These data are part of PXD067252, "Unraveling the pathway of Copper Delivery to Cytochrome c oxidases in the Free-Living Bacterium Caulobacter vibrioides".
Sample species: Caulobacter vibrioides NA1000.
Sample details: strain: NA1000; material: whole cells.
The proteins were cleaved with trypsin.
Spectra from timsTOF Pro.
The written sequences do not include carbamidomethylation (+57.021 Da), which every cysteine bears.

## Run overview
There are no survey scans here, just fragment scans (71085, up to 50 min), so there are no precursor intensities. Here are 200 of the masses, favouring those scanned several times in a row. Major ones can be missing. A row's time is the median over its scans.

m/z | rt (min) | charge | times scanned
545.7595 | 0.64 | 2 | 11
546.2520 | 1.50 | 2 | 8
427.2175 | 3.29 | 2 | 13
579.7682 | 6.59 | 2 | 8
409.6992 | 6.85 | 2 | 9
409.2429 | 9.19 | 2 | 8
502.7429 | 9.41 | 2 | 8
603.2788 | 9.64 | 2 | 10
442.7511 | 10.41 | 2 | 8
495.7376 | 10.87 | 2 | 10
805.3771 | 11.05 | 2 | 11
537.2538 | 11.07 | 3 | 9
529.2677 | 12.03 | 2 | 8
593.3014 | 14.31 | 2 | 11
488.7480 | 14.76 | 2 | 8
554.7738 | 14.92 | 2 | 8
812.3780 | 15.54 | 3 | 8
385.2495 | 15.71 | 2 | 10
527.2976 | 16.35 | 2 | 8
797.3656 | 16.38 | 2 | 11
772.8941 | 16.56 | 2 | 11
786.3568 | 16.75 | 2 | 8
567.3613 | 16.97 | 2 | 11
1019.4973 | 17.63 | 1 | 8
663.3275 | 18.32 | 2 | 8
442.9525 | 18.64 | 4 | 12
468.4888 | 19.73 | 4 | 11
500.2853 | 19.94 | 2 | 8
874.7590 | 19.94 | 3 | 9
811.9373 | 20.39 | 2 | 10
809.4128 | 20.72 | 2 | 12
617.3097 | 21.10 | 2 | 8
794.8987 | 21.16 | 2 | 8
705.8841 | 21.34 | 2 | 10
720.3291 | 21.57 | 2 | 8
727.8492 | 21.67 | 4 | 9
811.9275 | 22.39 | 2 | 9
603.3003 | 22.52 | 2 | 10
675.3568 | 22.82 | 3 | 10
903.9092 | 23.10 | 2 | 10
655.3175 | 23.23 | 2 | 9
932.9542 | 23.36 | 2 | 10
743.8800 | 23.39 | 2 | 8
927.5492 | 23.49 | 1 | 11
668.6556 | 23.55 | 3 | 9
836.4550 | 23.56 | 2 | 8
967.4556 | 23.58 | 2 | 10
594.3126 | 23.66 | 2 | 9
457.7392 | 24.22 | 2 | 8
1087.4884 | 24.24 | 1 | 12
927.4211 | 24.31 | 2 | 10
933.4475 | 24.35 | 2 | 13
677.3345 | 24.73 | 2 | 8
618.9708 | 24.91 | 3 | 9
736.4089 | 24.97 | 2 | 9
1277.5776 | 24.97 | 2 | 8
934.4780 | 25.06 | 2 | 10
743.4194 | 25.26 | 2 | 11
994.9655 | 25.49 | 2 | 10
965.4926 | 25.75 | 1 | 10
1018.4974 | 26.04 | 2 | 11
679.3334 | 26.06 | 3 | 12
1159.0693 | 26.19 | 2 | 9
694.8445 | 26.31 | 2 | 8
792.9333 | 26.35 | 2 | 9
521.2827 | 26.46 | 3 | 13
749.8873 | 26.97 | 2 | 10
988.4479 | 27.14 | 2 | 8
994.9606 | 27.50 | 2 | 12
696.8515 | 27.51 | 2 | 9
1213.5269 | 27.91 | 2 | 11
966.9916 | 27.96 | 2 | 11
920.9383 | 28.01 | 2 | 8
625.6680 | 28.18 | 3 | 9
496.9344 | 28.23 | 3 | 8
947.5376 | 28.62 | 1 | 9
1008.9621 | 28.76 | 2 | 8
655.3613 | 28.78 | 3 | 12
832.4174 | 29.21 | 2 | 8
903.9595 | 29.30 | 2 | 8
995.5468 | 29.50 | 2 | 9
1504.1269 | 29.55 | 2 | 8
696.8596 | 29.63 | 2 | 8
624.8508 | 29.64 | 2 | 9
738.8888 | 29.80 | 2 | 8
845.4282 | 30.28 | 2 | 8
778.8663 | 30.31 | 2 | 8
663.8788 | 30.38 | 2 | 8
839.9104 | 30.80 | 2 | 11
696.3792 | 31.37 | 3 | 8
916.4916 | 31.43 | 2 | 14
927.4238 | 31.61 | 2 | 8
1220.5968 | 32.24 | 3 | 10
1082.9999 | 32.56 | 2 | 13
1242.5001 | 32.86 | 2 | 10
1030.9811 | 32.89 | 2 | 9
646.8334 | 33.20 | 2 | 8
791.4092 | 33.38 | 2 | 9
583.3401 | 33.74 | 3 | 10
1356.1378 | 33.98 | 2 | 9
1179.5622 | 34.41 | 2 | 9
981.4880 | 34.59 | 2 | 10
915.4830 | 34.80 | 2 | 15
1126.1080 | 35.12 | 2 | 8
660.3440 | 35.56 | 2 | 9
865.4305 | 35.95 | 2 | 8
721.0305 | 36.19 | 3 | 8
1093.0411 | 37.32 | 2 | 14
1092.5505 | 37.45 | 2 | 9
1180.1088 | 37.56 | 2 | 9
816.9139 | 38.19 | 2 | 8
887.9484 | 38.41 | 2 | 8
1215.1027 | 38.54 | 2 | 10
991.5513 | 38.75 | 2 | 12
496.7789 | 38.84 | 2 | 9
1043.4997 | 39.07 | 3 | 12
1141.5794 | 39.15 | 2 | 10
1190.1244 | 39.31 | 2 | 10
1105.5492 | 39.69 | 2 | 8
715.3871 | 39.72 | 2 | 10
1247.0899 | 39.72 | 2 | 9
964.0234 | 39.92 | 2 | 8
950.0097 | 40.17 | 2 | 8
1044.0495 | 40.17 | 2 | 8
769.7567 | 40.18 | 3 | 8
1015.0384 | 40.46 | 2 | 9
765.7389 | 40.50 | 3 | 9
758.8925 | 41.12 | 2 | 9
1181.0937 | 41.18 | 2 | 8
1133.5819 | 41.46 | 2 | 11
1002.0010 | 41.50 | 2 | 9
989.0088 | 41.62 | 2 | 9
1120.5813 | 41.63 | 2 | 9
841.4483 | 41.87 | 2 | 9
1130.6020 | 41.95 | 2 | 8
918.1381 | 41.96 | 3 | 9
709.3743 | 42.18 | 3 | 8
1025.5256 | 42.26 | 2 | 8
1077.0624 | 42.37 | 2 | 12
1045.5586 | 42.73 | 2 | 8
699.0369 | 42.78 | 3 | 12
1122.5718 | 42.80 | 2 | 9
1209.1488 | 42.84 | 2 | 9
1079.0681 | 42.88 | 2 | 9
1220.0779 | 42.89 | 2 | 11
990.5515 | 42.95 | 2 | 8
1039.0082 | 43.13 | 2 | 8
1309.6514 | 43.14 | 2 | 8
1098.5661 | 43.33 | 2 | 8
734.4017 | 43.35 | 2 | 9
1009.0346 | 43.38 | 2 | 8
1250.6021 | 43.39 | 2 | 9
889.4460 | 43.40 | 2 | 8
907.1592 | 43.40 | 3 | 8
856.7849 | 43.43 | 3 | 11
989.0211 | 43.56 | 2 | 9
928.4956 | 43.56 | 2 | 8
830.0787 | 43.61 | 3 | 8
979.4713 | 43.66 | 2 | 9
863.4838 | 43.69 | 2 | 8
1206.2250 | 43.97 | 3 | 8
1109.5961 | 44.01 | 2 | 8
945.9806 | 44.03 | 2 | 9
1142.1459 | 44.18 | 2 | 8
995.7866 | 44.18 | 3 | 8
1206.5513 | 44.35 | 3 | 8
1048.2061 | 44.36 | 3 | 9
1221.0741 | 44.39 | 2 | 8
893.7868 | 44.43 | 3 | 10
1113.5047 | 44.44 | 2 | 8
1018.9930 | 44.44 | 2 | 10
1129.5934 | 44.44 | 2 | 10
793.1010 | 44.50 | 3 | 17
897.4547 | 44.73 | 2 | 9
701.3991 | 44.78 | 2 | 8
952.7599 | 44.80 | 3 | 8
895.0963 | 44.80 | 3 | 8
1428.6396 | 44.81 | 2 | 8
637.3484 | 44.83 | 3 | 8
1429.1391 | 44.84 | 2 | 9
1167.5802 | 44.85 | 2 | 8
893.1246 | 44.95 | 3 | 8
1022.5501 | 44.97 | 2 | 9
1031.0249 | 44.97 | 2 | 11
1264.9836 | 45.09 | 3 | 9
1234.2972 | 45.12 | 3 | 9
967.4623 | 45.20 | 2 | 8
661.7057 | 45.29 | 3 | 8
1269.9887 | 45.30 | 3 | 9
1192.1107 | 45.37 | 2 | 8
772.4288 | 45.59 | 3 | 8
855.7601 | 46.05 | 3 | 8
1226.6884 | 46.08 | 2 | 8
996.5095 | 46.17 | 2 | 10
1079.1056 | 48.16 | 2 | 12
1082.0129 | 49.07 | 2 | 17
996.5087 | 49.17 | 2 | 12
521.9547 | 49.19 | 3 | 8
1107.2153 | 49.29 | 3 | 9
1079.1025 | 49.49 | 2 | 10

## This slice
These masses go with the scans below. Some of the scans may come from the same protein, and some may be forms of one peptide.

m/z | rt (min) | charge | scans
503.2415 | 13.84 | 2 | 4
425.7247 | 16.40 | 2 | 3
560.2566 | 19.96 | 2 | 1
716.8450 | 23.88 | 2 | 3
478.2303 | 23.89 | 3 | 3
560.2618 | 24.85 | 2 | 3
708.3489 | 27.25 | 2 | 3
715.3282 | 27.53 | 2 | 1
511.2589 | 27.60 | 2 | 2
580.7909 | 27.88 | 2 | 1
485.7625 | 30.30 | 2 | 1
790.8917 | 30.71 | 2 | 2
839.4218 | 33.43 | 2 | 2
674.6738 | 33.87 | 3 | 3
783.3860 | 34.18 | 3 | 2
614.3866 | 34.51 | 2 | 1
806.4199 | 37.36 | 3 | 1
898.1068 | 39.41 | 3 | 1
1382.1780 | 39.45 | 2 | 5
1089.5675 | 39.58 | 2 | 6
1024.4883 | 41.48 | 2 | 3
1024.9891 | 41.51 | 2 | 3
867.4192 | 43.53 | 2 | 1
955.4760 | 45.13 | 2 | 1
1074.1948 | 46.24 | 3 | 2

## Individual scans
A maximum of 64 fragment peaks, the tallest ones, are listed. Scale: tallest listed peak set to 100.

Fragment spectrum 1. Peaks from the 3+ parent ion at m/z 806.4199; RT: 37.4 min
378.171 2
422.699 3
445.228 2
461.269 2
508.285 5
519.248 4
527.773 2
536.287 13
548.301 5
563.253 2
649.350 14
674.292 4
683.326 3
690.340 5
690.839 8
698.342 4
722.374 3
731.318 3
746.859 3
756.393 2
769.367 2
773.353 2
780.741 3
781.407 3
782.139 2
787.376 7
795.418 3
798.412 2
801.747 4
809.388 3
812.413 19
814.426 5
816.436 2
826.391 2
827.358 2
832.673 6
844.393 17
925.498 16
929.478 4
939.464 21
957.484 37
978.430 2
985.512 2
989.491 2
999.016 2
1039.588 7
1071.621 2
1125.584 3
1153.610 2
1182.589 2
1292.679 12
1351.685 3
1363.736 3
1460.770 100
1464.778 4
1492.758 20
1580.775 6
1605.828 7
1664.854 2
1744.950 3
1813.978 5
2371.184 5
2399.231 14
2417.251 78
First choice: EKNCAALGIPAGT[-18.0106]NIIYTSSVAGK [fairly confident, 85%]; something else [doubtful, 15%]
Peak identities: {"y5": 461.269, "y6 +S": 548.301, "y7 +T": 649.350, "y8 +Y": 812.413, "y9 +I": 925.498, "y13": 1292.679, "y14 +A": 1363.736, "y15 +P": 1460.770, "b6": 674.292, "b7 +L": 787.376, "b8 +G": 844.393, "b8++": 422.699, "b9 +I": 957.484, "b10++ +P": 527.773, "b11 +A": 1125.584, "b12 +G": 1182.589, "b14++ +T[-18.0106]N": 690.340, "b15 +I": 1492.758, "b16 +I": 1605.828, "y15-NH3++": 722.374, "b7-H2O": 769.367, "b8-H2O": 826.391, "b8-NH3": 827.358, "b9-H2O": 939.464, "b10-NH3++": 519.248, "precursor": 2417.251, "b14++ 13C": 690.839}

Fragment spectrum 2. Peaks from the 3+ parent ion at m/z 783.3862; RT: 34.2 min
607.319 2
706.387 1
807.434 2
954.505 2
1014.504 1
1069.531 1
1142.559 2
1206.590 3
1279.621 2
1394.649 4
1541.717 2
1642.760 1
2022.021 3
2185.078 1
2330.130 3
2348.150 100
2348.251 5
First choice: YYSTRPFVQHDFTVTYAPR [confident, 99%]
Peak identities: {"y5": 607.319, "y6 +V": 706.387, "y7 +T": 807.434, "y8 +F": 954.505, "y9 +D": 1069.531, "y10 +H": 1206.590, "y17": 2022.021, "y18 +Y": 2185.078, "b8": 1014.504, "b9 +Q": 1142.559, "b10 +H": 1279.621, "b11 +D": 1394.649, "b12 +F": 1541.717, "b13 +T": 1642.760, "precursor": 2348.150}

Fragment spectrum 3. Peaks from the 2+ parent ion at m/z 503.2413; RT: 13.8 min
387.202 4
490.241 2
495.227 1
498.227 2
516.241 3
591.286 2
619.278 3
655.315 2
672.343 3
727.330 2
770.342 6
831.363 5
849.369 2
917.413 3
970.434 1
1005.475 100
First choice: AFDREPDR [confident, 99%]
Peak identities: {"y3 +PDR": 387.202, "y4 +E": 516.241, "y5 +R": 672.343, "b4": 490.241, "b5 +E": 619.278, "b7 +PD": 831.363, "y4-H2O": 498.227, "y5-NH3": 655.315, "y6-NH3": 770.342, "y7-NH3": 917.413, "a5": 591.286, "precursor": 1005.475}

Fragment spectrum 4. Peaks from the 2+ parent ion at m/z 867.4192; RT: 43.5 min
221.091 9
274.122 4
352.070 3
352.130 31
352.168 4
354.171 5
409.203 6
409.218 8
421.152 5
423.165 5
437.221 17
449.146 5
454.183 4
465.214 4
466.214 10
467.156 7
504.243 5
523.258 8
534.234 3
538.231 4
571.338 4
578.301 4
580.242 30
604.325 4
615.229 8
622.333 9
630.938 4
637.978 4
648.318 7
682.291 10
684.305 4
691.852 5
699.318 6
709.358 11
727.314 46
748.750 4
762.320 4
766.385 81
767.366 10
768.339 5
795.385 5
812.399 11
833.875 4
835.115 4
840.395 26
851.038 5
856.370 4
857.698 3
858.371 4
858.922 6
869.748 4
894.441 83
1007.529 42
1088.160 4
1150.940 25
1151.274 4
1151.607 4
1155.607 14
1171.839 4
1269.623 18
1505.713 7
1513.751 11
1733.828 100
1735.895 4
First choice: YGMIDFIQGSVNYAR [confident, 99%]
Peak identities: {"y3 +YAR": 409.218, "y4 +N": 523.258, "y5 +V": 622.333, "y6 +S": 709.358, "y7 +G": 766.385, "y8 +Q": 894.441, "y9 +I": 1007.529, "y11 +DF": 1269.623, "y12++ +I": 691.852, "y13 +M": 1513.751, "b2 +YG": 221.091, "b3 +M": 352.130, "b4 +I": 465.214, "b5 +D": 580.242, "b6 +F": 727.314, "b7 +I": 840.395, "a4": 437.221, "a6": 699.318, "a7": 812.399, "precursor-NH3++": 858.922, "precursor": 1733.828, "internal-DFIQ": 504.243}

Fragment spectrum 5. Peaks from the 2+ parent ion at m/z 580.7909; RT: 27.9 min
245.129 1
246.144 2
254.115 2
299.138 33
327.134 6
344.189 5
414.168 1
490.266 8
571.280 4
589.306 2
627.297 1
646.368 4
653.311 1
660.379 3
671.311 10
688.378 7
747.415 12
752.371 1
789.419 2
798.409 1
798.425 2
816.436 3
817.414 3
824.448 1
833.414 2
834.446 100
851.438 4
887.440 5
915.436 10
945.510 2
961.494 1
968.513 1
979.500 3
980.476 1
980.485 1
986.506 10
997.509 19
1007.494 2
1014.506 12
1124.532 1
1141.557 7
Relative to scan 2, this peptide measures about 1187.57 Da lighter. Shared peaks include scan 2's b8. Moved by the same mass: scan 2's y17 to 834.446 (y7 here), y18 to 997.509 (y8 here).
First choice: YYSTRPFVQ [confident, 99%]
Peak identities: {"y2 +VQ": 246.144, "y4 +PF": 490.266, "y5 +R": 646.368, "y6 +T": 747.415, "y7 +S": 834.446, "y8 +Y": 997.509, "b2 +YY": 327.134, "b3 +S": 414.168, "b5 +TR": 671.311, "b7 +PF": 915.436, "b8 +V": 1014.506, "y7-H2O": 816.436, "y7-NH3": 817.414, "y8-H2O": 979.500, "y8-NH3": 980.485, "a2": 299.138, "a7": 887.440, "a8": 986.506, "internal-PF": 245.129}

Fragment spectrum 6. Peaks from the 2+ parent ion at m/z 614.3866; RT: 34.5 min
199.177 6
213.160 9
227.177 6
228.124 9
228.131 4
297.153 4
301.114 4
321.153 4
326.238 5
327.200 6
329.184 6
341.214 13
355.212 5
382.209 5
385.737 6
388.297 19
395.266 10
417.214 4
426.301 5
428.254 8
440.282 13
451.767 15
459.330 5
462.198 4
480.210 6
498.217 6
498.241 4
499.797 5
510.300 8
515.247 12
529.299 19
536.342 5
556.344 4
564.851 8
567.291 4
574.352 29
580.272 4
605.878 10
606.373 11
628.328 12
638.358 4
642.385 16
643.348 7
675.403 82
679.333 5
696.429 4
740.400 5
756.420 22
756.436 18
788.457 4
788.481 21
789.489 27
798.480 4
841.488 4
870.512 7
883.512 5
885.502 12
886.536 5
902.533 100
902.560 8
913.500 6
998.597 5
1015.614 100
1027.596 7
First choice: VLINLTDAKIK [confident, 99%]
Peak identities: {"y3 +KIK": 388.297, "y4 +A": 459.330, "y5 +D": 574.352, "y6 +T": 675.403, "y7 +L": 788.481, "y8 +N": 902.533, "y8++": 451.767, "y9 +I": 1015.614, "y10++ +L": 564.851, "b2 +VL": 213.160, "b3 +I": 326.238, "b4 +N": 440.282, "y5-H2O": 556.344, "y7-H2O++": 385.737, "y8-NH3": 885.502, "y9-NH3": 998.597, "y9-NH3++": 499.797, "b5-NH3": 536.342, "precursor-NH3++": 605.878}

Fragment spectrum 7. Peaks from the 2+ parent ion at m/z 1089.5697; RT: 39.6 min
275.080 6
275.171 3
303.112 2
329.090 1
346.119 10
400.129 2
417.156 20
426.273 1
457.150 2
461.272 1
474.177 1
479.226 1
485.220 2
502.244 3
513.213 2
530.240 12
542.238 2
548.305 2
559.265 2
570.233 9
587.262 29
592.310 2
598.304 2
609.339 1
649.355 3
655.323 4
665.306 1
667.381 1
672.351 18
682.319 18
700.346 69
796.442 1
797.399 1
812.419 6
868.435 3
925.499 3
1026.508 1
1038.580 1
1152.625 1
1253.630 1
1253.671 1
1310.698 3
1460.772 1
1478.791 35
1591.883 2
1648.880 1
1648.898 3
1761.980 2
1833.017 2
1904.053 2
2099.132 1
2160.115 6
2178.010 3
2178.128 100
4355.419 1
Relative to scan 1, the neutral mass is about 239.11 Da lighter. Shared peaks include that scan's y5, y6, y7, y8 and y9. Moved by the same mass: scan 1's b15 to 1253.630 (b13 here).
First choice: NCAALGIPAGTNIIYTSSVAGK [confident, 99%]
Peak identities: {"y3 +AGK": 275.171, "y5 +SV": 461.272, "y6 +S": 548.305, "y7 +T": 649.355, "y8 +Y": 812.419, "y9 +I": 925.499, "y10 +I": 1038.580, "y11 +N": 1152.625, "y12 +T": 1253.671, "y13 +G": 1310.698, "y15 +PA": 1478.791, "y16 +I": 1591.883, "y16++": 796.442, "y17 +G": 1648.898, "y18 +L": 1761.980, "y19 +A": 1833.017, "y20 +A": 1904.053, "b2 +NC": 275.080, "b3 +A": 346.119, "b4 +A": 417.156, "b5 +L": 530.240, "b6 +G": 587.262, "b7 +I": 700.346, "b8 +P": 797.399, "b9 +A": 868.435, "b11 +GT": 1026.508, "b13 +NI": 1253.630, "y15-H2O": 1460.772, "b3-NH3": 329.090, "b4-NH3": 400.129, "b5-NH3": 513.213, "b6-NH3": 570.233, "a5": 502.244, "a6": 559.265, "a7": 672.351, "precursor": 2178.128, "internal-CAA": 303.112}

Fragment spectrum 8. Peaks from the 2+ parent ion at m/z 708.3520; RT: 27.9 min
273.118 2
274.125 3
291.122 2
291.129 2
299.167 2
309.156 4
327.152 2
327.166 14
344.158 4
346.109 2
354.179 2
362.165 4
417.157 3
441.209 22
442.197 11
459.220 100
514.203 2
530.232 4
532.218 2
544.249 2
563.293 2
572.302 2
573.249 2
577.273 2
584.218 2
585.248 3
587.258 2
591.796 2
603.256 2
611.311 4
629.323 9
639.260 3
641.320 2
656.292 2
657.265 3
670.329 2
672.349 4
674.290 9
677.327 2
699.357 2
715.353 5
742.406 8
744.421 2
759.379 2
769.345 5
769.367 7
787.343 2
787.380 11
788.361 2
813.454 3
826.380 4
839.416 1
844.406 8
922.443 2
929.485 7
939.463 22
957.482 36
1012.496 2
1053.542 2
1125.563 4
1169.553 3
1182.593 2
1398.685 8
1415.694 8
Compared with scan 1, the neutral mass is about 1001.55 Da lighter. Shared peaks include scan 1's b6, b7, b8, b9, b11 and b12. Shifted by that mass: scan 1's y13 to 291.129 (y3 here), y15 to 459.220 (y5 here).
First choice: EKNCAALGIPAGTN [confident, 99%]
Peak identities: {"y3 +GTN": 291.129, "y4 +A": 362.165, "y5 +P": 459.220, "y6 +I": 572.302, "y7 +G": 629.323, "y8 +L": 742.406, "y9 +A": 813.454, "b4": 532.218, "b5 +A": 603.256, "b6 +A": 674.290, "b7 +L": 787.380, "b8 +G": 844.406, "b9 +I": 957.482, "b11 +PA": 1125.563, "b11++": 563.293, "b12 +G": 1182.593, "b12++": 591.796, "y3-H2O": 273.118, "y4-H2O": 344.158, "y5-H2O": 441.209, "y5-NH3": 442.197, "y7-H2O": 611.311, "b3-H2O": 354.179, "b4-H2O": 514.203, "b5-H2O": 585.248, "b6-H2O": 656.292, "b6-NH3": 657.265, "b7-H2O": 769.367, "b8-H2O": 826.380, "b9-H2O": 939.463, "a7": 759.379, "a9": 929.485, "precursor-H2O++": 699.357, "precursor": 1415.694, "internal-PAGT": 327.166, "internal-NCAA": 417.157}

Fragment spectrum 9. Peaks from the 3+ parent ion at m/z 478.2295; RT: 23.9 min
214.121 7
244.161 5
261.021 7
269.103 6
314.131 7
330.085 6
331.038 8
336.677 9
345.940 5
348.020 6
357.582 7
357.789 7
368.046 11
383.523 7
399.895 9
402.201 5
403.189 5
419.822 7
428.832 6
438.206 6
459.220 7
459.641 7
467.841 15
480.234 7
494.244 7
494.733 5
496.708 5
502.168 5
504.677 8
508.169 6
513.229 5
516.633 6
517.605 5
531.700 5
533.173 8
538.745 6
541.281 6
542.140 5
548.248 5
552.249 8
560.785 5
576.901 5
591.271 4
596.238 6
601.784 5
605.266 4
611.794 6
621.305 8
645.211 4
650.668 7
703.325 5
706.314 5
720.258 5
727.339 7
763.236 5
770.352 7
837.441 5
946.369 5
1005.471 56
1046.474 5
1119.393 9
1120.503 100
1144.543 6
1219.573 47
First choice: GGVVN[+0.9840]AFDREPDR [leaning, 75%]; something else [doubtful, 25%]
Peak identities: {"y5++": 336.677, "y8 +AFD": 1005.471, "y9 +N[+0.9840]": 1120.503, "y10 +V": 1219.573, "b3 +GGV": 214.121, "b9++": 459.220, "b10 +E": 1046.474, "y6-NH3": 770.352, "y8-H2O++": 494.244, "y8-NH3++": 494.733, "y9-NH3++": 552.249, "y10-NH3++": 601.784, "internal-FDRE": 548.248}

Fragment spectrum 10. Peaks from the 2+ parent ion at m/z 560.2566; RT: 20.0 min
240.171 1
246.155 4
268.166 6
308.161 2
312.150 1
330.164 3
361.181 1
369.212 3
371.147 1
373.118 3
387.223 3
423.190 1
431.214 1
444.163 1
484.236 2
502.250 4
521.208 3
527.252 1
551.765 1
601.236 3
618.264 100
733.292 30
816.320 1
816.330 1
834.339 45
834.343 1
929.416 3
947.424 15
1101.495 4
First choice: ATITDPCDAR [confident, 99%]
Peak identities: {"y2 +AR": 246.155, "y3 +D": 361.181, "y4 +C": 521.208, "y5 +P": 618.264, "y6 +D": 733.292, "y7 +T": 834.343, "y8 +I": 947.424, "b4": 387.223, "b5 +D": 502.250, "y5-NH3": 601.236, "y7-H2O": 816.330, "y8-H2O": 929.416, "b3-H2O": 268.166, "b4-H2O": 369.212, "b5-H2O": 484.236, "internal-ITD": 330.164, "internal-DPC": 373.118, "internal-TITD": 431.214}

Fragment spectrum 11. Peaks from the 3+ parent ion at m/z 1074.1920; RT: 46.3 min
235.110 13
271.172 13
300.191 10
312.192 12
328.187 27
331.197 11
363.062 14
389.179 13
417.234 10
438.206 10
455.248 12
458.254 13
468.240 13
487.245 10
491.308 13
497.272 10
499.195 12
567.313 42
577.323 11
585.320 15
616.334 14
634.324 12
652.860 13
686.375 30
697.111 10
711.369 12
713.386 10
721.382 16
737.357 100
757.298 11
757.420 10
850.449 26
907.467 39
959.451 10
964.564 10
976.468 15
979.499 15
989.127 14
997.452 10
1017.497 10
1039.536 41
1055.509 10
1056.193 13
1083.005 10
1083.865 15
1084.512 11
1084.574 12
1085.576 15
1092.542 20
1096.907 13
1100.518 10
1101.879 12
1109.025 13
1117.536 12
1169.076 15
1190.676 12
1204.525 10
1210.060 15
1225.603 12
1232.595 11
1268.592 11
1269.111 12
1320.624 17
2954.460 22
First choice: DVIASVTAQTAANQCVNGDVLNAGICSTITR as its M+1 isotope [doubtful, 35%]; DVIASVTAQTAANQCVN[+0.9840]GDVLNAGICSTITR [doubtful, 35%]; DVIASVTAQTAAN[+0.9840]QCVNGDVLNAGICSTITR [doubtful, 5%]; something else [doubtful, 25%]
Peak identities, taking the likeliest candidate: {"y5": 577.323, "y6 +C": 737.357, "y7 +I": 850.449, "y8 +G": 907.467, "y10 +NA": 1092.542, "y12++ +VL": 652.860, "y21++": 1117.536, "b3 +DVI": 328.187, "b6 +ASV": 585.320, "b7 +T": 686.375, "b8 +A": 757.420, "y21-NH3++": 1109.025, "b5-H2O": 468.240, "b6-H2O": 567.313, "b11-H2O": 1039.536, "b13-NH3": 1225.603, "a3": 300.191}

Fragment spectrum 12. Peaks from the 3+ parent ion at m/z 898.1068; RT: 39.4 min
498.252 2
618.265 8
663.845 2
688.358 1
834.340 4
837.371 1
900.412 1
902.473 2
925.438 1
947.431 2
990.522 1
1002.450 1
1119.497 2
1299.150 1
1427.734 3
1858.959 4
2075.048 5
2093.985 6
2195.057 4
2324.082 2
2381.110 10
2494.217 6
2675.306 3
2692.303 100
Compared with scan 10, this peptide measures about 1572.80 Da heavier. The peaks in common include scan 10's y5, y7 and y8. Moved by the same mass: scan 10's b5 to 2075.048 (b19 here), y4 to 2093.985 (y18 here).
First choice: PTLGETFRPPTQTFATITDPCDAR [fairly confident, 90%]
Peak identities: {"y5": 618.265, "y7 +TD": 834.340, "y8 +I": 947.431, "y10 +AT": 1119.497, "y18": 2093.985, "y19 +T": 2195.057, "y20 +E": 2324.082, "y21 +G": 2381.110, "y22 +L": 2494.217, "b5": 498.252, "b8 +TFR": 902.473, "b17": 1858.959, "b19 +TD": 2075.048, "precursor": 2692.303}

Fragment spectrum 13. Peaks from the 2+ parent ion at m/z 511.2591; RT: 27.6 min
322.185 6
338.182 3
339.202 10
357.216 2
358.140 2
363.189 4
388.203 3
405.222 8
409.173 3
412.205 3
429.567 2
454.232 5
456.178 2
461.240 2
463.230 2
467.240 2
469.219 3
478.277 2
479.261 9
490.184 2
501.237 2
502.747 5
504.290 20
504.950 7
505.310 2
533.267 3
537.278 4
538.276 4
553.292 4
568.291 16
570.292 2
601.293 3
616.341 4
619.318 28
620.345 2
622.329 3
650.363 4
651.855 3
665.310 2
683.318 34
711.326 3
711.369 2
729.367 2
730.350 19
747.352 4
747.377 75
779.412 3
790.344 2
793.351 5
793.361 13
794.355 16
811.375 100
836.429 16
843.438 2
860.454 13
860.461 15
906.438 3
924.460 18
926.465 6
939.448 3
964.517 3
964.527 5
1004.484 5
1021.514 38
First choice: PIQDVM[+15.9949]FR [confident, 99%]
Peak identities: {"y2 +FR": 322.185, "y3 +M[+15.9949]": 469.219, "y4 +V": 568.291, "y5 +D": 683.318, "y6 +Q": 811.375, "y7 +I": 924.460, "b3 +PIQ": 339.202, "b4 +D": 454.232, "b5 +V": 553.292, "y3-CH4SO": 405.222, "y4-CH4SO": 504.290, "y5-CH4SO": 619.318, "y5-H2O": 665.310, "y6-CH4SO": 747.377, "y6-H2O": 793.361, "y6-NH3": 794.355, "y7-CH4SO": 860.461, "precursor-CH4SO++": 479.261, "precursor-NH3++": 502.747, "precursor": 1021.514}

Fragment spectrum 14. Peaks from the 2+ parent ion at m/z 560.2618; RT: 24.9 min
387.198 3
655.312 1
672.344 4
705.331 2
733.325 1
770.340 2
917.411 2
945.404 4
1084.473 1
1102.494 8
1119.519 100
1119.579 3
Against scan 3, this peptide measures about 114.04 Da heavier. Recurring here: scan 3's y3 and y5. Shifted by that mass: scan 3's b5 to 733.325 (b6 here), b7 to 945.404 (b8 here).
First choice: NAFDREPDR [fairly confident, 90%]
Peak identities: {"y3 +PDR": 387.198, "y5 +RE": 672.344, "b6": 733.325, "b8 +PD": 945.404, "y5-NH3": 655.312, "y6-NH3": 770.340, "y7-NH3": 917.411, "a6": 705.331, "precursor": 1119.519}

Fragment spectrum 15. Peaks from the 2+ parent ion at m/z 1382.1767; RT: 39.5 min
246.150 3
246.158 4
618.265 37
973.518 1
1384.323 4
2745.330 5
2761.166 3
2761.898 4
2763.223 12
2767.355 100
First choice: APTLGETFRPPTQTFATITDPCDAR [tentative, 60%]; something else [tentative, 40%]
Peak identities: {"y2 +AR": 246.158, "y5 +PCD": 618.265, "b9": 973.518}

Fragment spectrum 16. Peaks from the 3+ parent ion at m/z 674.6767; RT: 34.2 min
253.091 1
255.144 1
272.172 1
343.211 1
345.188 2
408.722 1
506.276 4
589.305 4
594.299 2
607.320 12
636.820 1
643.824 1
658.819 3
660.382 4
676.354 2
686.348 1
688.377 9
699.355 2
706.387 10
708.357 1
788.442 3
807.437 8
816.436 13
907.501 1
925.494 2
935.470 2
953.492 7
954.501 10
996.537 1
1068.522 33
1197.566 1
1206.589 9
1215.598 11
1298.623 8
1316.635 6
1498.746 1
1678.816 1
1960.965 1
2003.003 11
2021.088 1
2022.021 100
Against scan 2, this peptide measures about 326.13 Da lighter. Shared peaks include that scan's y5, y6, y7, y8 and y10. Moved by the same mass: that scan's b8 to 688.377 (b6 here), b9 to 816.436 (b7 here), b10 to 953.492 (b8 here), b11 to 1068.522 (b9 here), b12 to 1215.598 (b10 here).
First choice: STRPFVQHDFTVTYAPR [confident, 99%]
Peak identities: {"y2 +PR": 272.172, "y3 +A": 343.211, "y4 +Y": 506.276, "y5 +T": 607.320, "y6 +V": 706.387, "y7 +T": 807.437, "y8 +F": 954.501, "y10 +HD": 1206.589, "b3 +STR": 345.188, "b5 +PF": 589.305, "b6 +V": 688.377, "b7 +Q": 816.436, "b7++": 408.722, "b8 +H": 953.492, "b9 +D": 1068.522, "b10 +F": 1215.598, "b11 +T": 1316.635, "b11++": 658.819, "b12++ +V": 708.357, "y2-NH3": 255.144, "b11-H2O": 1298.623, "b12-H2O++": 699.355, "b13-H2O": 1498.746, "a6": 660.382, "a7": 788.442, "a8": 925.494, "precursor": 2022.021, "internal-HD": 253.091}

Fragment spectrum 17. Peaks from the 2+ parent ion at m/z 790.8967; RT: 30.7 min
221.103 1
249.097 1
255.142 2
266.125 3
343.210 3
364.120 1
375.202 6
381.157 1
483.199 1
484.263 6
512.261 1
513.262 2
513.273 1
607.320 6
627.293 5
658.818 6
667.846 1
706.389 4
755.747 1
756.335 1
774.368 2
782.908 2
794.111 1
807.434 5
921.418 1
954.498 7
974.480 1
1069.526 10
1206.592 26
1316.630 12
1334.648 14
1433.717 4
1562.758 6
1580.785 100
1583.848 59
Compared with scan 16, the neutral mass is about 441.23 Da lighter. Recurring here: that scan's y3, y5, y6, y7, y8 and y10. Shifted by that mass: that scan's b7 to 375.202 (b3 here), b8 to 512.261 (b4 here), b9 to 627.293 (b5 here).
First choice: FVQHDFTVTYAPR [confident, 99%]
Peak identities: {"y3 +APR": 343.210, "y5 +TY": 607.320, "y6 +V": 706.389, "y7 +T": 807.434, "y8 +F": 954.498, "y9 +D": 1069.526, "y10 +H": 1206.592, "y11 +Q": 1334.648, "y12 +V": 1433.717, "b3 +FVQ": 375.202, "b4 +H": 512.261, "b5 +D": 627.293, "b8 +FTV": 974.480, "y2-NH3": 255.142, "y11-H2O": 1316.630, "y11-H2O++": 658.818, "a4": 484.263, "precursor": 1580.785}

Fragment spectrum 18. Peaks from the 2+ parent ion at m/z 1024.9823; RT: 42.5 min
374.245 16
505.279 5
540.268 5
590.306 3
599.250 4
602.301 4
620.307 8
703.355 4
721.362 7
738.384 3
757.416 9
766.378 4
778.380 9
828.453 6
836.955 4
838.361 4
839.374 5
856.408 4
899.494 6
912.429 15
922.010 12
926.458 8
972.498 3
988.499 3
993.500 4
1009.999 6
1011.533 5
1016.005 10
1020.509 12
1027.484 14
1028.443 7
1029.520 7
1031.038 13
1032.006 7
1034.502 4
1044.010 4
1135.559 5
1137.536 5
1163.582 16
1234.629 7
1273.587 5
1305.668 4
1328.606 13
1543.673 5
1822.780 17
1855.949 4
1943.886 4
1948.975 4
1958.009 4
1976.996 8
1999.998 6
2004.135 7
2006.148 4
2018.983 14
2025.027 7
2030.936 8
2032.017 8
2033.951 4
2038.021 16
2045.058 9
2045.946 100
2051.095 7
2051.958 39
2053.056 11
First choice: ILFMN[+0.9840]TGPDFPTSSYETK [fairly confident, 90%]
Peak identities: {"y4": 540.268, "y8": 912.429, "y12": 1328.606, "y15++ +MN[+0.9840]T": 838.361, "y16 +F": 1822.780, "b3 +ILF": 374.245, "b4 +M": 505.279, "b5 +N[+0.9840]": 620.307, "b6 +T": 721.362, "b7 +G": 778.380, "b10 +PDF": 1137.536, "b5-H2O": 602.301, "b6-H2O": 703.355}

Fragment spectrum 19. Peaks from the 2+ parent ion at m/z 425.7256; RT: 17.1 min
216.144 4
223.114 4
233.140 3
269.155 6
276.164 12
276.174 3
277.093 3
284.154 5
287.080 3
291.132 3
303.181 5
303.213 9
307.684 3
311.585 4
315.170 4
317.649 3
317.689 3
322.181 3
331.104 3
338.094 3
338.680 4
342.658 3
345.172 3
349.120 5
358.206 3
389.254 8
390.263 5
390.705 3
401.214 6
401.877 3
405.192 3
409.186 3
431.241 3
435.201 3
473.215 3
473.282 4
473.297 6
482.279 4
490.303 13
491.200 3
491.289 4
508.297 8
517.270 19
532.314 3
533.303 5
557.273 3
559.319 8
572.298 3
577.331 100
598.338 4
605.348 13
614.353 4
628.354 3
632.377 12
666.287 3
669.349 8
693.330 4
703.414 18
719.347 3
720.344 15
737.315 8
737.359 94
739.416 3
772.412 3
First choice: ICSTITR [leaning, 75%]; ICSTLTR [doubtful, 25%]
Peak identities, taking the likeliest candidate: {"y2 +TR": 276.164, "y3 +I": 389.254, "y4 +T": 490.303, "y5 +S": 577.331, "y6 +C": 737.359, "y5-H2O": 559.319, "y6-H2O": 719.347, "y6-NH3": 720.344, "b5-H2O": 557.273, "internal-CST": 349.120}

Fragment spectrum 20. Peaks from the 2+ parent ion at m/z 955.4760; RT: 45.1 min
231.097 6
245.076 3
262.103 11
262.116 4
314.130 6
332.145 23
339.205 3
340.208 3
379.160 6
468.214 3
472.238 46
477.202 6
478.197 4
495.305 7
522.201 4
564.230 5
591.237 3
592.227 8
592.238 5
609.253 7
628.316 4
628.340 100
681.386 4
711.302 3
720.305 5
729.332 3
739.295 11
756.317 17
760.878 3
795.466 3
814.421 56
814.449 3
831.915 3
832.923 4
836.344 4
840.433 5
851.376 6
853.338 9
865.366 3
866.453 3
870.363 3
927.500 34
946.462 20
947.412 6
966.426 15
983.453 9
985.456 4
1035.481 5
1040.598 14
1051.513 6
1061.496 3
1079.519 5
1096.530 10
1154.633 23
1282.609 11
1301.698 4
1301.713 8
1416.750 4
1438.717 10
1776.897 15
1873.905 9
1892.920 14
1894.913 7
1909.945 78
First choice: TETYNFNLLWRPIQD [confident, 99%]
Peak identities: {"y2 +QD": 262.103, "y4 +PI": 472.238, "y5 +R": 628.340, "y6 +W": 814.421, "y7 +L": 927.500, "y8 +L": 1040.598, "y9 +N": 1154.633, "y10 +F": 1301.698, "y13++ +TYN": 840.433, "b2 +TE": 231.097, "b3 +T": 332.145, "b5 +YN": 609.253, "b6 +F": 756.317, "b7 +N": 870.363, "b8 +L": 983.453, "b9 +L": 1096.530, "b10 +W": 1282.609, "b11 +R": 1438.717, "b14 +PIQ": 1776.897, "y2-NH3": 245.076, "y13-NH3++": 831.915, "b3-H2O": 314.130, "b4-H2O": 477.202, "b5-H2O": 591.237, "b5-NH3": 592.227, "b6-NH3": 739.295, "b7-NH3": 853.338, "b8-NH3": 966.426, "b9-NH3": 1079.519, "precursor-H2O++": 946.462, "precursor": 1909.945, "internal-PIQ": 339.205, "internal-TYN": 379.160, "internal-RPIQ": 495.305}

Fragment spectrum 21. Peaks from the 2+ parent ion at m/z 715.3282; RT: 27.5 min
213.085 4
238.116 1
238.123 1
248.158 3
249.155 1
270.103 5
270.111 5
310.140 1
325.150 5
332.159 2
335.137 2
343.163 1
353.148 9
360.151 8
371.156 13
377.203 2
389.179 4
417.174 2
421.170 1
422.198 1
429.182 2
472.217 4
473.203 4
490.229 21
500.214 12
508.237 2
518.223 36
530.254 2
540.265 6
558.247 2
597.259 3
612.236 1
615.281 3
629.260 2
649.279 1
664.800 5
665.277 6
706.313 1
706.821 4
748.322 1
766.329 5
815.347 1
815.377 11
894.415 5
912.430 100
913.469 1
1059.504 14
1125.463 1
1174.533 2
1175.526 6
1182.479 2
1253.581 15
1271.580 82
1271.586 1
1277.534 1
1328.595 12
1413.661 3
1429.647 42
Relative to scan 18, the neutral mass is about 619.31 Da lighter. The peaks in common include that scan's y4, y8 and y12. Shifted by that mass: that scan's b10 to 518.223 (b5 here).
First choice: TGPDFPTSSYETK [confident, 99%]
Peak identities: {"y2 +TK": 248.158, "y3 +E": 377.203, "y4 +Y": 540.265, "y7 +TSS": 815.377, "y8 +P": 912.430, "y9 +F": 1059.504, "y9++": 530.254, "y10 +D": 1174.533, "y11 +P": 1271.580, "y12 +G": 1328.595, "y12++": 664.800, "b4": 371.156, "b5 +F": 518.223, "b6 +P": 615.281, "b11": 1182.479, "y8-H2O": 894.415, "y11-H2O": 1253.581, "b3-H2O": 238.116, "b4-H2O": 353.148, "b5-H2O": 500.214, "b6-H2O": 597.259, "a4": 343.163, "a5": 490.229, "precursor-H2O++": 706.313, "precursor-NH3++": 706.821, "precursor": 1429.647, "internal-PD": 213.085, "internal-GPD": 270.111, "internal-GPDF": 417.174, "internal-PTSSYE": 665.277}

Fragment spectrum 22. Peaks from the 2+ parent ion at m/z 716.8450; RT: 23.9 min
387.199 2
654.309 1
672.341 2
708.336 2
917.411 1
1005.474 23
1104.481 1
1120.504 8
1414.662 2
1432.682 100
First choice: GGVVN[+0.9840]AFDREPDR [fairly confident, 90%]
Peak identities: {"y3 +PDR": 387.199, "y5 +RE": 672.341, "y8 +AFD": 1005.474, "y9 +N[+0.9840]": 1120.504, "y7-NH3": 917.411, "precursor-NH3++": 708.336, "precursor": 1432.682}

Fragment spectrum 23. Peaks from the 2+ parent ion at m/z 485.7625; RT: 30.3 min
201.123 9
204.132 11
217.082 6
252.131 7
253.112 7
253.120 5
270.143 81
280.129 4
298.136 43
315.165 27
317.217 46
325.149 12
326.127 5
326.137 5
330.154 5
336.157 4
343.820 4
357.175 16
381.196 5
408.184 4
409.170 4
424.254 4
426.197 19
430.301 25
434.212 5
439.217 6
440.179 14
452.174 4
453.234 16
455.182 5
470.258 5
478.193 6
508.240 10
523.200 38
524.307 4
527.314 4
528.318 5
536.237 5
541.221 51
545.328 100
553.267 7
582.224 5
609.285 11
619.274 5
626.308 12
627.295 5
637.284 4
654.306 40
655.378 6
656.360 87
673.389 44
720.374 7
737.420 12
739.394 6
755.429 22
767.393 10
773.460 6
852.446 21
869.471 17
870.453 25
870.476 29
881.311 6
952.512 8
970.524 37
First choice: TD[-18.0106]VQDIIGK [tentative, 60%]; T[-18.0106]DVQDIIGK [doubtful, 25%]; something else [doubtful, 15%]
Peak identities, taking the likeliest candidate: {"y2 +GK": 204.132, "y3 +I": 317.217, "y4 +I": 430.301, "y5 +D": 545.328, "y6 +Q": 673.389, "y8 +D[-18.0106]V": 869.471, "b3 +TD[-18.0106]V": 298.136, "b4 +Q": 426.197, "b5 +D": 541.221, "b6 +I": 654.306, "b7 +I": 767.393, "y5-H2O": 527.314, "y6-H2O": 655.378, "y6-NH3": 656.360, "y7-NH3": 755.429, "y8-NH3": 852.446, "b3-H2O": 280.129, "b4-H2O": 408.184, "b4-NH3": 409.170, "b6-NH3": 637.284, "a3": 270.143, "a6": 626.308, "a7": 739.394, "internal-D[-18.0106]VQ": 325.149, "internal-QDI": 357.175, "internal-D[-18.0106]VQD": 440.179, "internal-QDII": 470.258}

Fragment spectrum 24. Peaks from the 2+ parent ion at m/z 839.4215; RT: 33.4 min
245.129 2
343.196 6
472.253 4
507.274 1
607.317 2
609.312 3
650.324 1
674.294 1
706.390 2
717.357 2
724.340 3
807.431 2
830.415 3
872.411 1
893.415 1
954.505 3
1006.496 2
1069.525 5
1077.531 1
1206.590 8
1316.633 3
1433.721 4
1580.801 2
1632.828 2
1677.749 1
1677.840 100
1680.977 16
Relative to scan 17, the neutral mass is about 97.05 Da heavier. The peaks in common include scan 17's y5, y6, y7, y8, y9, y10 and y12. Shifted by that mass: that scan's b3 to 472.253 (b4 here), b4 to 609.312 (b5 here), b5 to 724.340 (b6 here).
First choice: PFVQHDFTVTYAPR [confident, 99%]
Peak identities: {"y5": 607.317, "y6 +V": 706.390, "y7 +T": 807.431, "y8 +F": 954.505, "y9 +D": 1069.525, "y10 +H": 1206.590, "y12 +VQ": 1433.721, "y12++": 717.357, "y13 +F": 1580.801, "b2 +PF": 245.129, "b4 +VQ": 472.253, "b5 +H": 609.312, "b6 +D": 724.340, "y11-H2O": 1316.633, "precursor-H2O++": 830.415, "precursor": 1677.840}

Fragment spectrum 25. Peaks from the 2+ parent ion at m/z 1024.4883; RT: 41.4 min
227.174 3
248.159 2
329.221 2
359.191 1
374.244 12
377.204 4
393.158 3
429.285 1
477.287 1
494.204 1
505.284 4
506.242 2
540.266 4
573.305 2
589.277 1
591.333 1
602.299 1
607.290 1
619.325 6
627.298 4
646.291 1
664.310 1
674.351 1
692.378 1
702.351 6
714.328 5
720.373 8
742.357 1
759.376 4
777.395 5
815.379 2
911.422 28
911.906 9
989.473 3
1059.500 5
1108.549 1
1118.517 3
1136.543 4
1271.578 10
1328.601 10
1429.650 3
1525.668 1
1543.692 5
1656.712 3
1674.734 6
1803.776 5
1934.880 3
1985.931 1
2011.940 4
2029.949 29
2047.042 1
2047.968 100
Relative to scan 18, the neutral mass is about 0.99 Da lighter. Recurring here: scan 18's b3, b4, y4 and y12. Moved by the same mass: that scan's b5 to 619.325, b6 to 720.373, b7 to 777.395, b10 to 1136.543.
First choice: ILFMNTGPDFPTSSYETK [confident, 99%]
Peak identities: {"y2 +TK": 248.159, "y3 +E": 377.204, "y4 +Y": 540.266, "y5 +S": 627.298, "y6 +S": 714.328, "y7 +T": 815.379, "y9 +FP": 1059.500, "y11 +PD": 1271.578, "y12 +G": 1328.601, "y13 +T": 1429.650, "y14 +N": 1543.692, "y15 +M": 1674.734, "y17 +LF": 1934.880, "b2 +IL": 227.174, "b3 +F": 374.244, "b4 +M": 505.284, "b5 +N": 619.325, "b6 +T": 720.373, "b7 +G": 777.395, "b9 +PD": 989.473, "b10 +F": 1136.543, "y3-H2O": 359.191, "y14-H2O": 1525.668, "y15-H2O": 1656.712, "y16-H2O": 1803.776, "b5-NH3": 602.299, "a4": 477.287, "a5": 591.333, "a6": 692.378, "a10": 1108.549, "precursor": 2047.968, "internal-FMN": 393.158, "internal-FMNT": 494.204, "internal-LFMN": 506.242}

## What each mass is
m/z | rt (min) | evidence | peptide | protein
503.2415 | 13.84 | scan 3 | AFDREPDR | chvT
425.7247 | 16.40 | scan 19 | ICSTITR (I or L uncertain) | chvT
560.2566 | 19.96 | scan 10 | ATITDPCDAR | chvT
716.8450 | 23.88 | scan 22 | GGVVN[+0.9840]AFDREPDR | chvT
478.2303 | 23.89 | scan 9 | GGVVN[+0.9840]AFDREPDR (uncertain) | chvT, if the peptide is right
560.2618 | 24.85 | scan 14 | NAFDREPDR | chvT
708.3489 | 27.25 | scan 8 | EKNCAALGIPAGTN | chvT
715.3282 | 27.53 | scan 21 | TGPDFPTSSYETK | chvT
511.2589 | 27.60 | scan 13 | PIQDVM[+15.9949]FR | chvT
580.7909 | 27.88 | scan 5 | YYSTRPFVQ | chvT
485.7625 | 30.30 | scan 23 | TD[-18.0106]VQDIIGK (site uncertain) | chvT
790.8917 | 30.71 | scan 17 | FVQHDFTVTYAPR | chvT
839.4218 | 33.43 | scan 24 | PFVQHDFTVTYAPR | chvT
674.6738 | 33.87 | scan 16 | STRPFVQHDFTVTYAPR | chvT
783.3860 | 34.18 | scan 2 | YYSTRPFVQHDFTVTYAPR | chvT
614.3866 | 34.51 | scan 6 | VLINLTDAKIK | chvT
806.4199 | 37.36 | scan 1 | EKNCAALGIPAGT[-18.0106]NIIYTSSVAGK | chvT
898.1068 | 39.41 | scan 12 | PTLGETFRPPTQTFATITDPCDAR | chvT
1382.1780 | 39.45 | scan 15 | APTLGETFRPPTQTFATITDPCDAR (uncertain) | chvT, if the peptide is right
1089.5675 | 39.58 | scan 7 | NCAALGIPAGTNIIYTSSVAGK | chvT
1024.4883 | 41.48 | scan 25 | ILFMNTGPDFPTSSYETK | chvT
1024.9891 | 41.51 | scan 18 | ILFMN[+0.9840]TGPDFPTSSYETK | chvT
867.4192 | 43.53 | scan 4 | YGMIDFIQGSVNYAR | chvT
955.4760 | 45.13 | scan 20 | TETYNFNLLWRPIQD | chvT
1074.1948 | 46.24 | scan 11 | DVIASVTAQTAANQCVNGDVLNAGICSTITR as its M+1 isotope (only a guess) | chvT, if the peptide is right

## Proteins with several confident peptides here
- Scans 1, 2, 3, 4, 5, 6, 7, 8, 10, 12, 13, 14, 16, 17, 18, 19, 20, 21, 22, 23, 24 and 25: 21 peptides of TonB-dependent outer membrane receptor ChvT (chvT, A0A0H3CCA6). These scans cover residues 676-693, 730-748, 758-792, 796-819, 885-891, 903-917, 931-939, 1031-1049 and 1056-1068 of its 1093 residues. Scans 9, 11 and 15 may belong here too.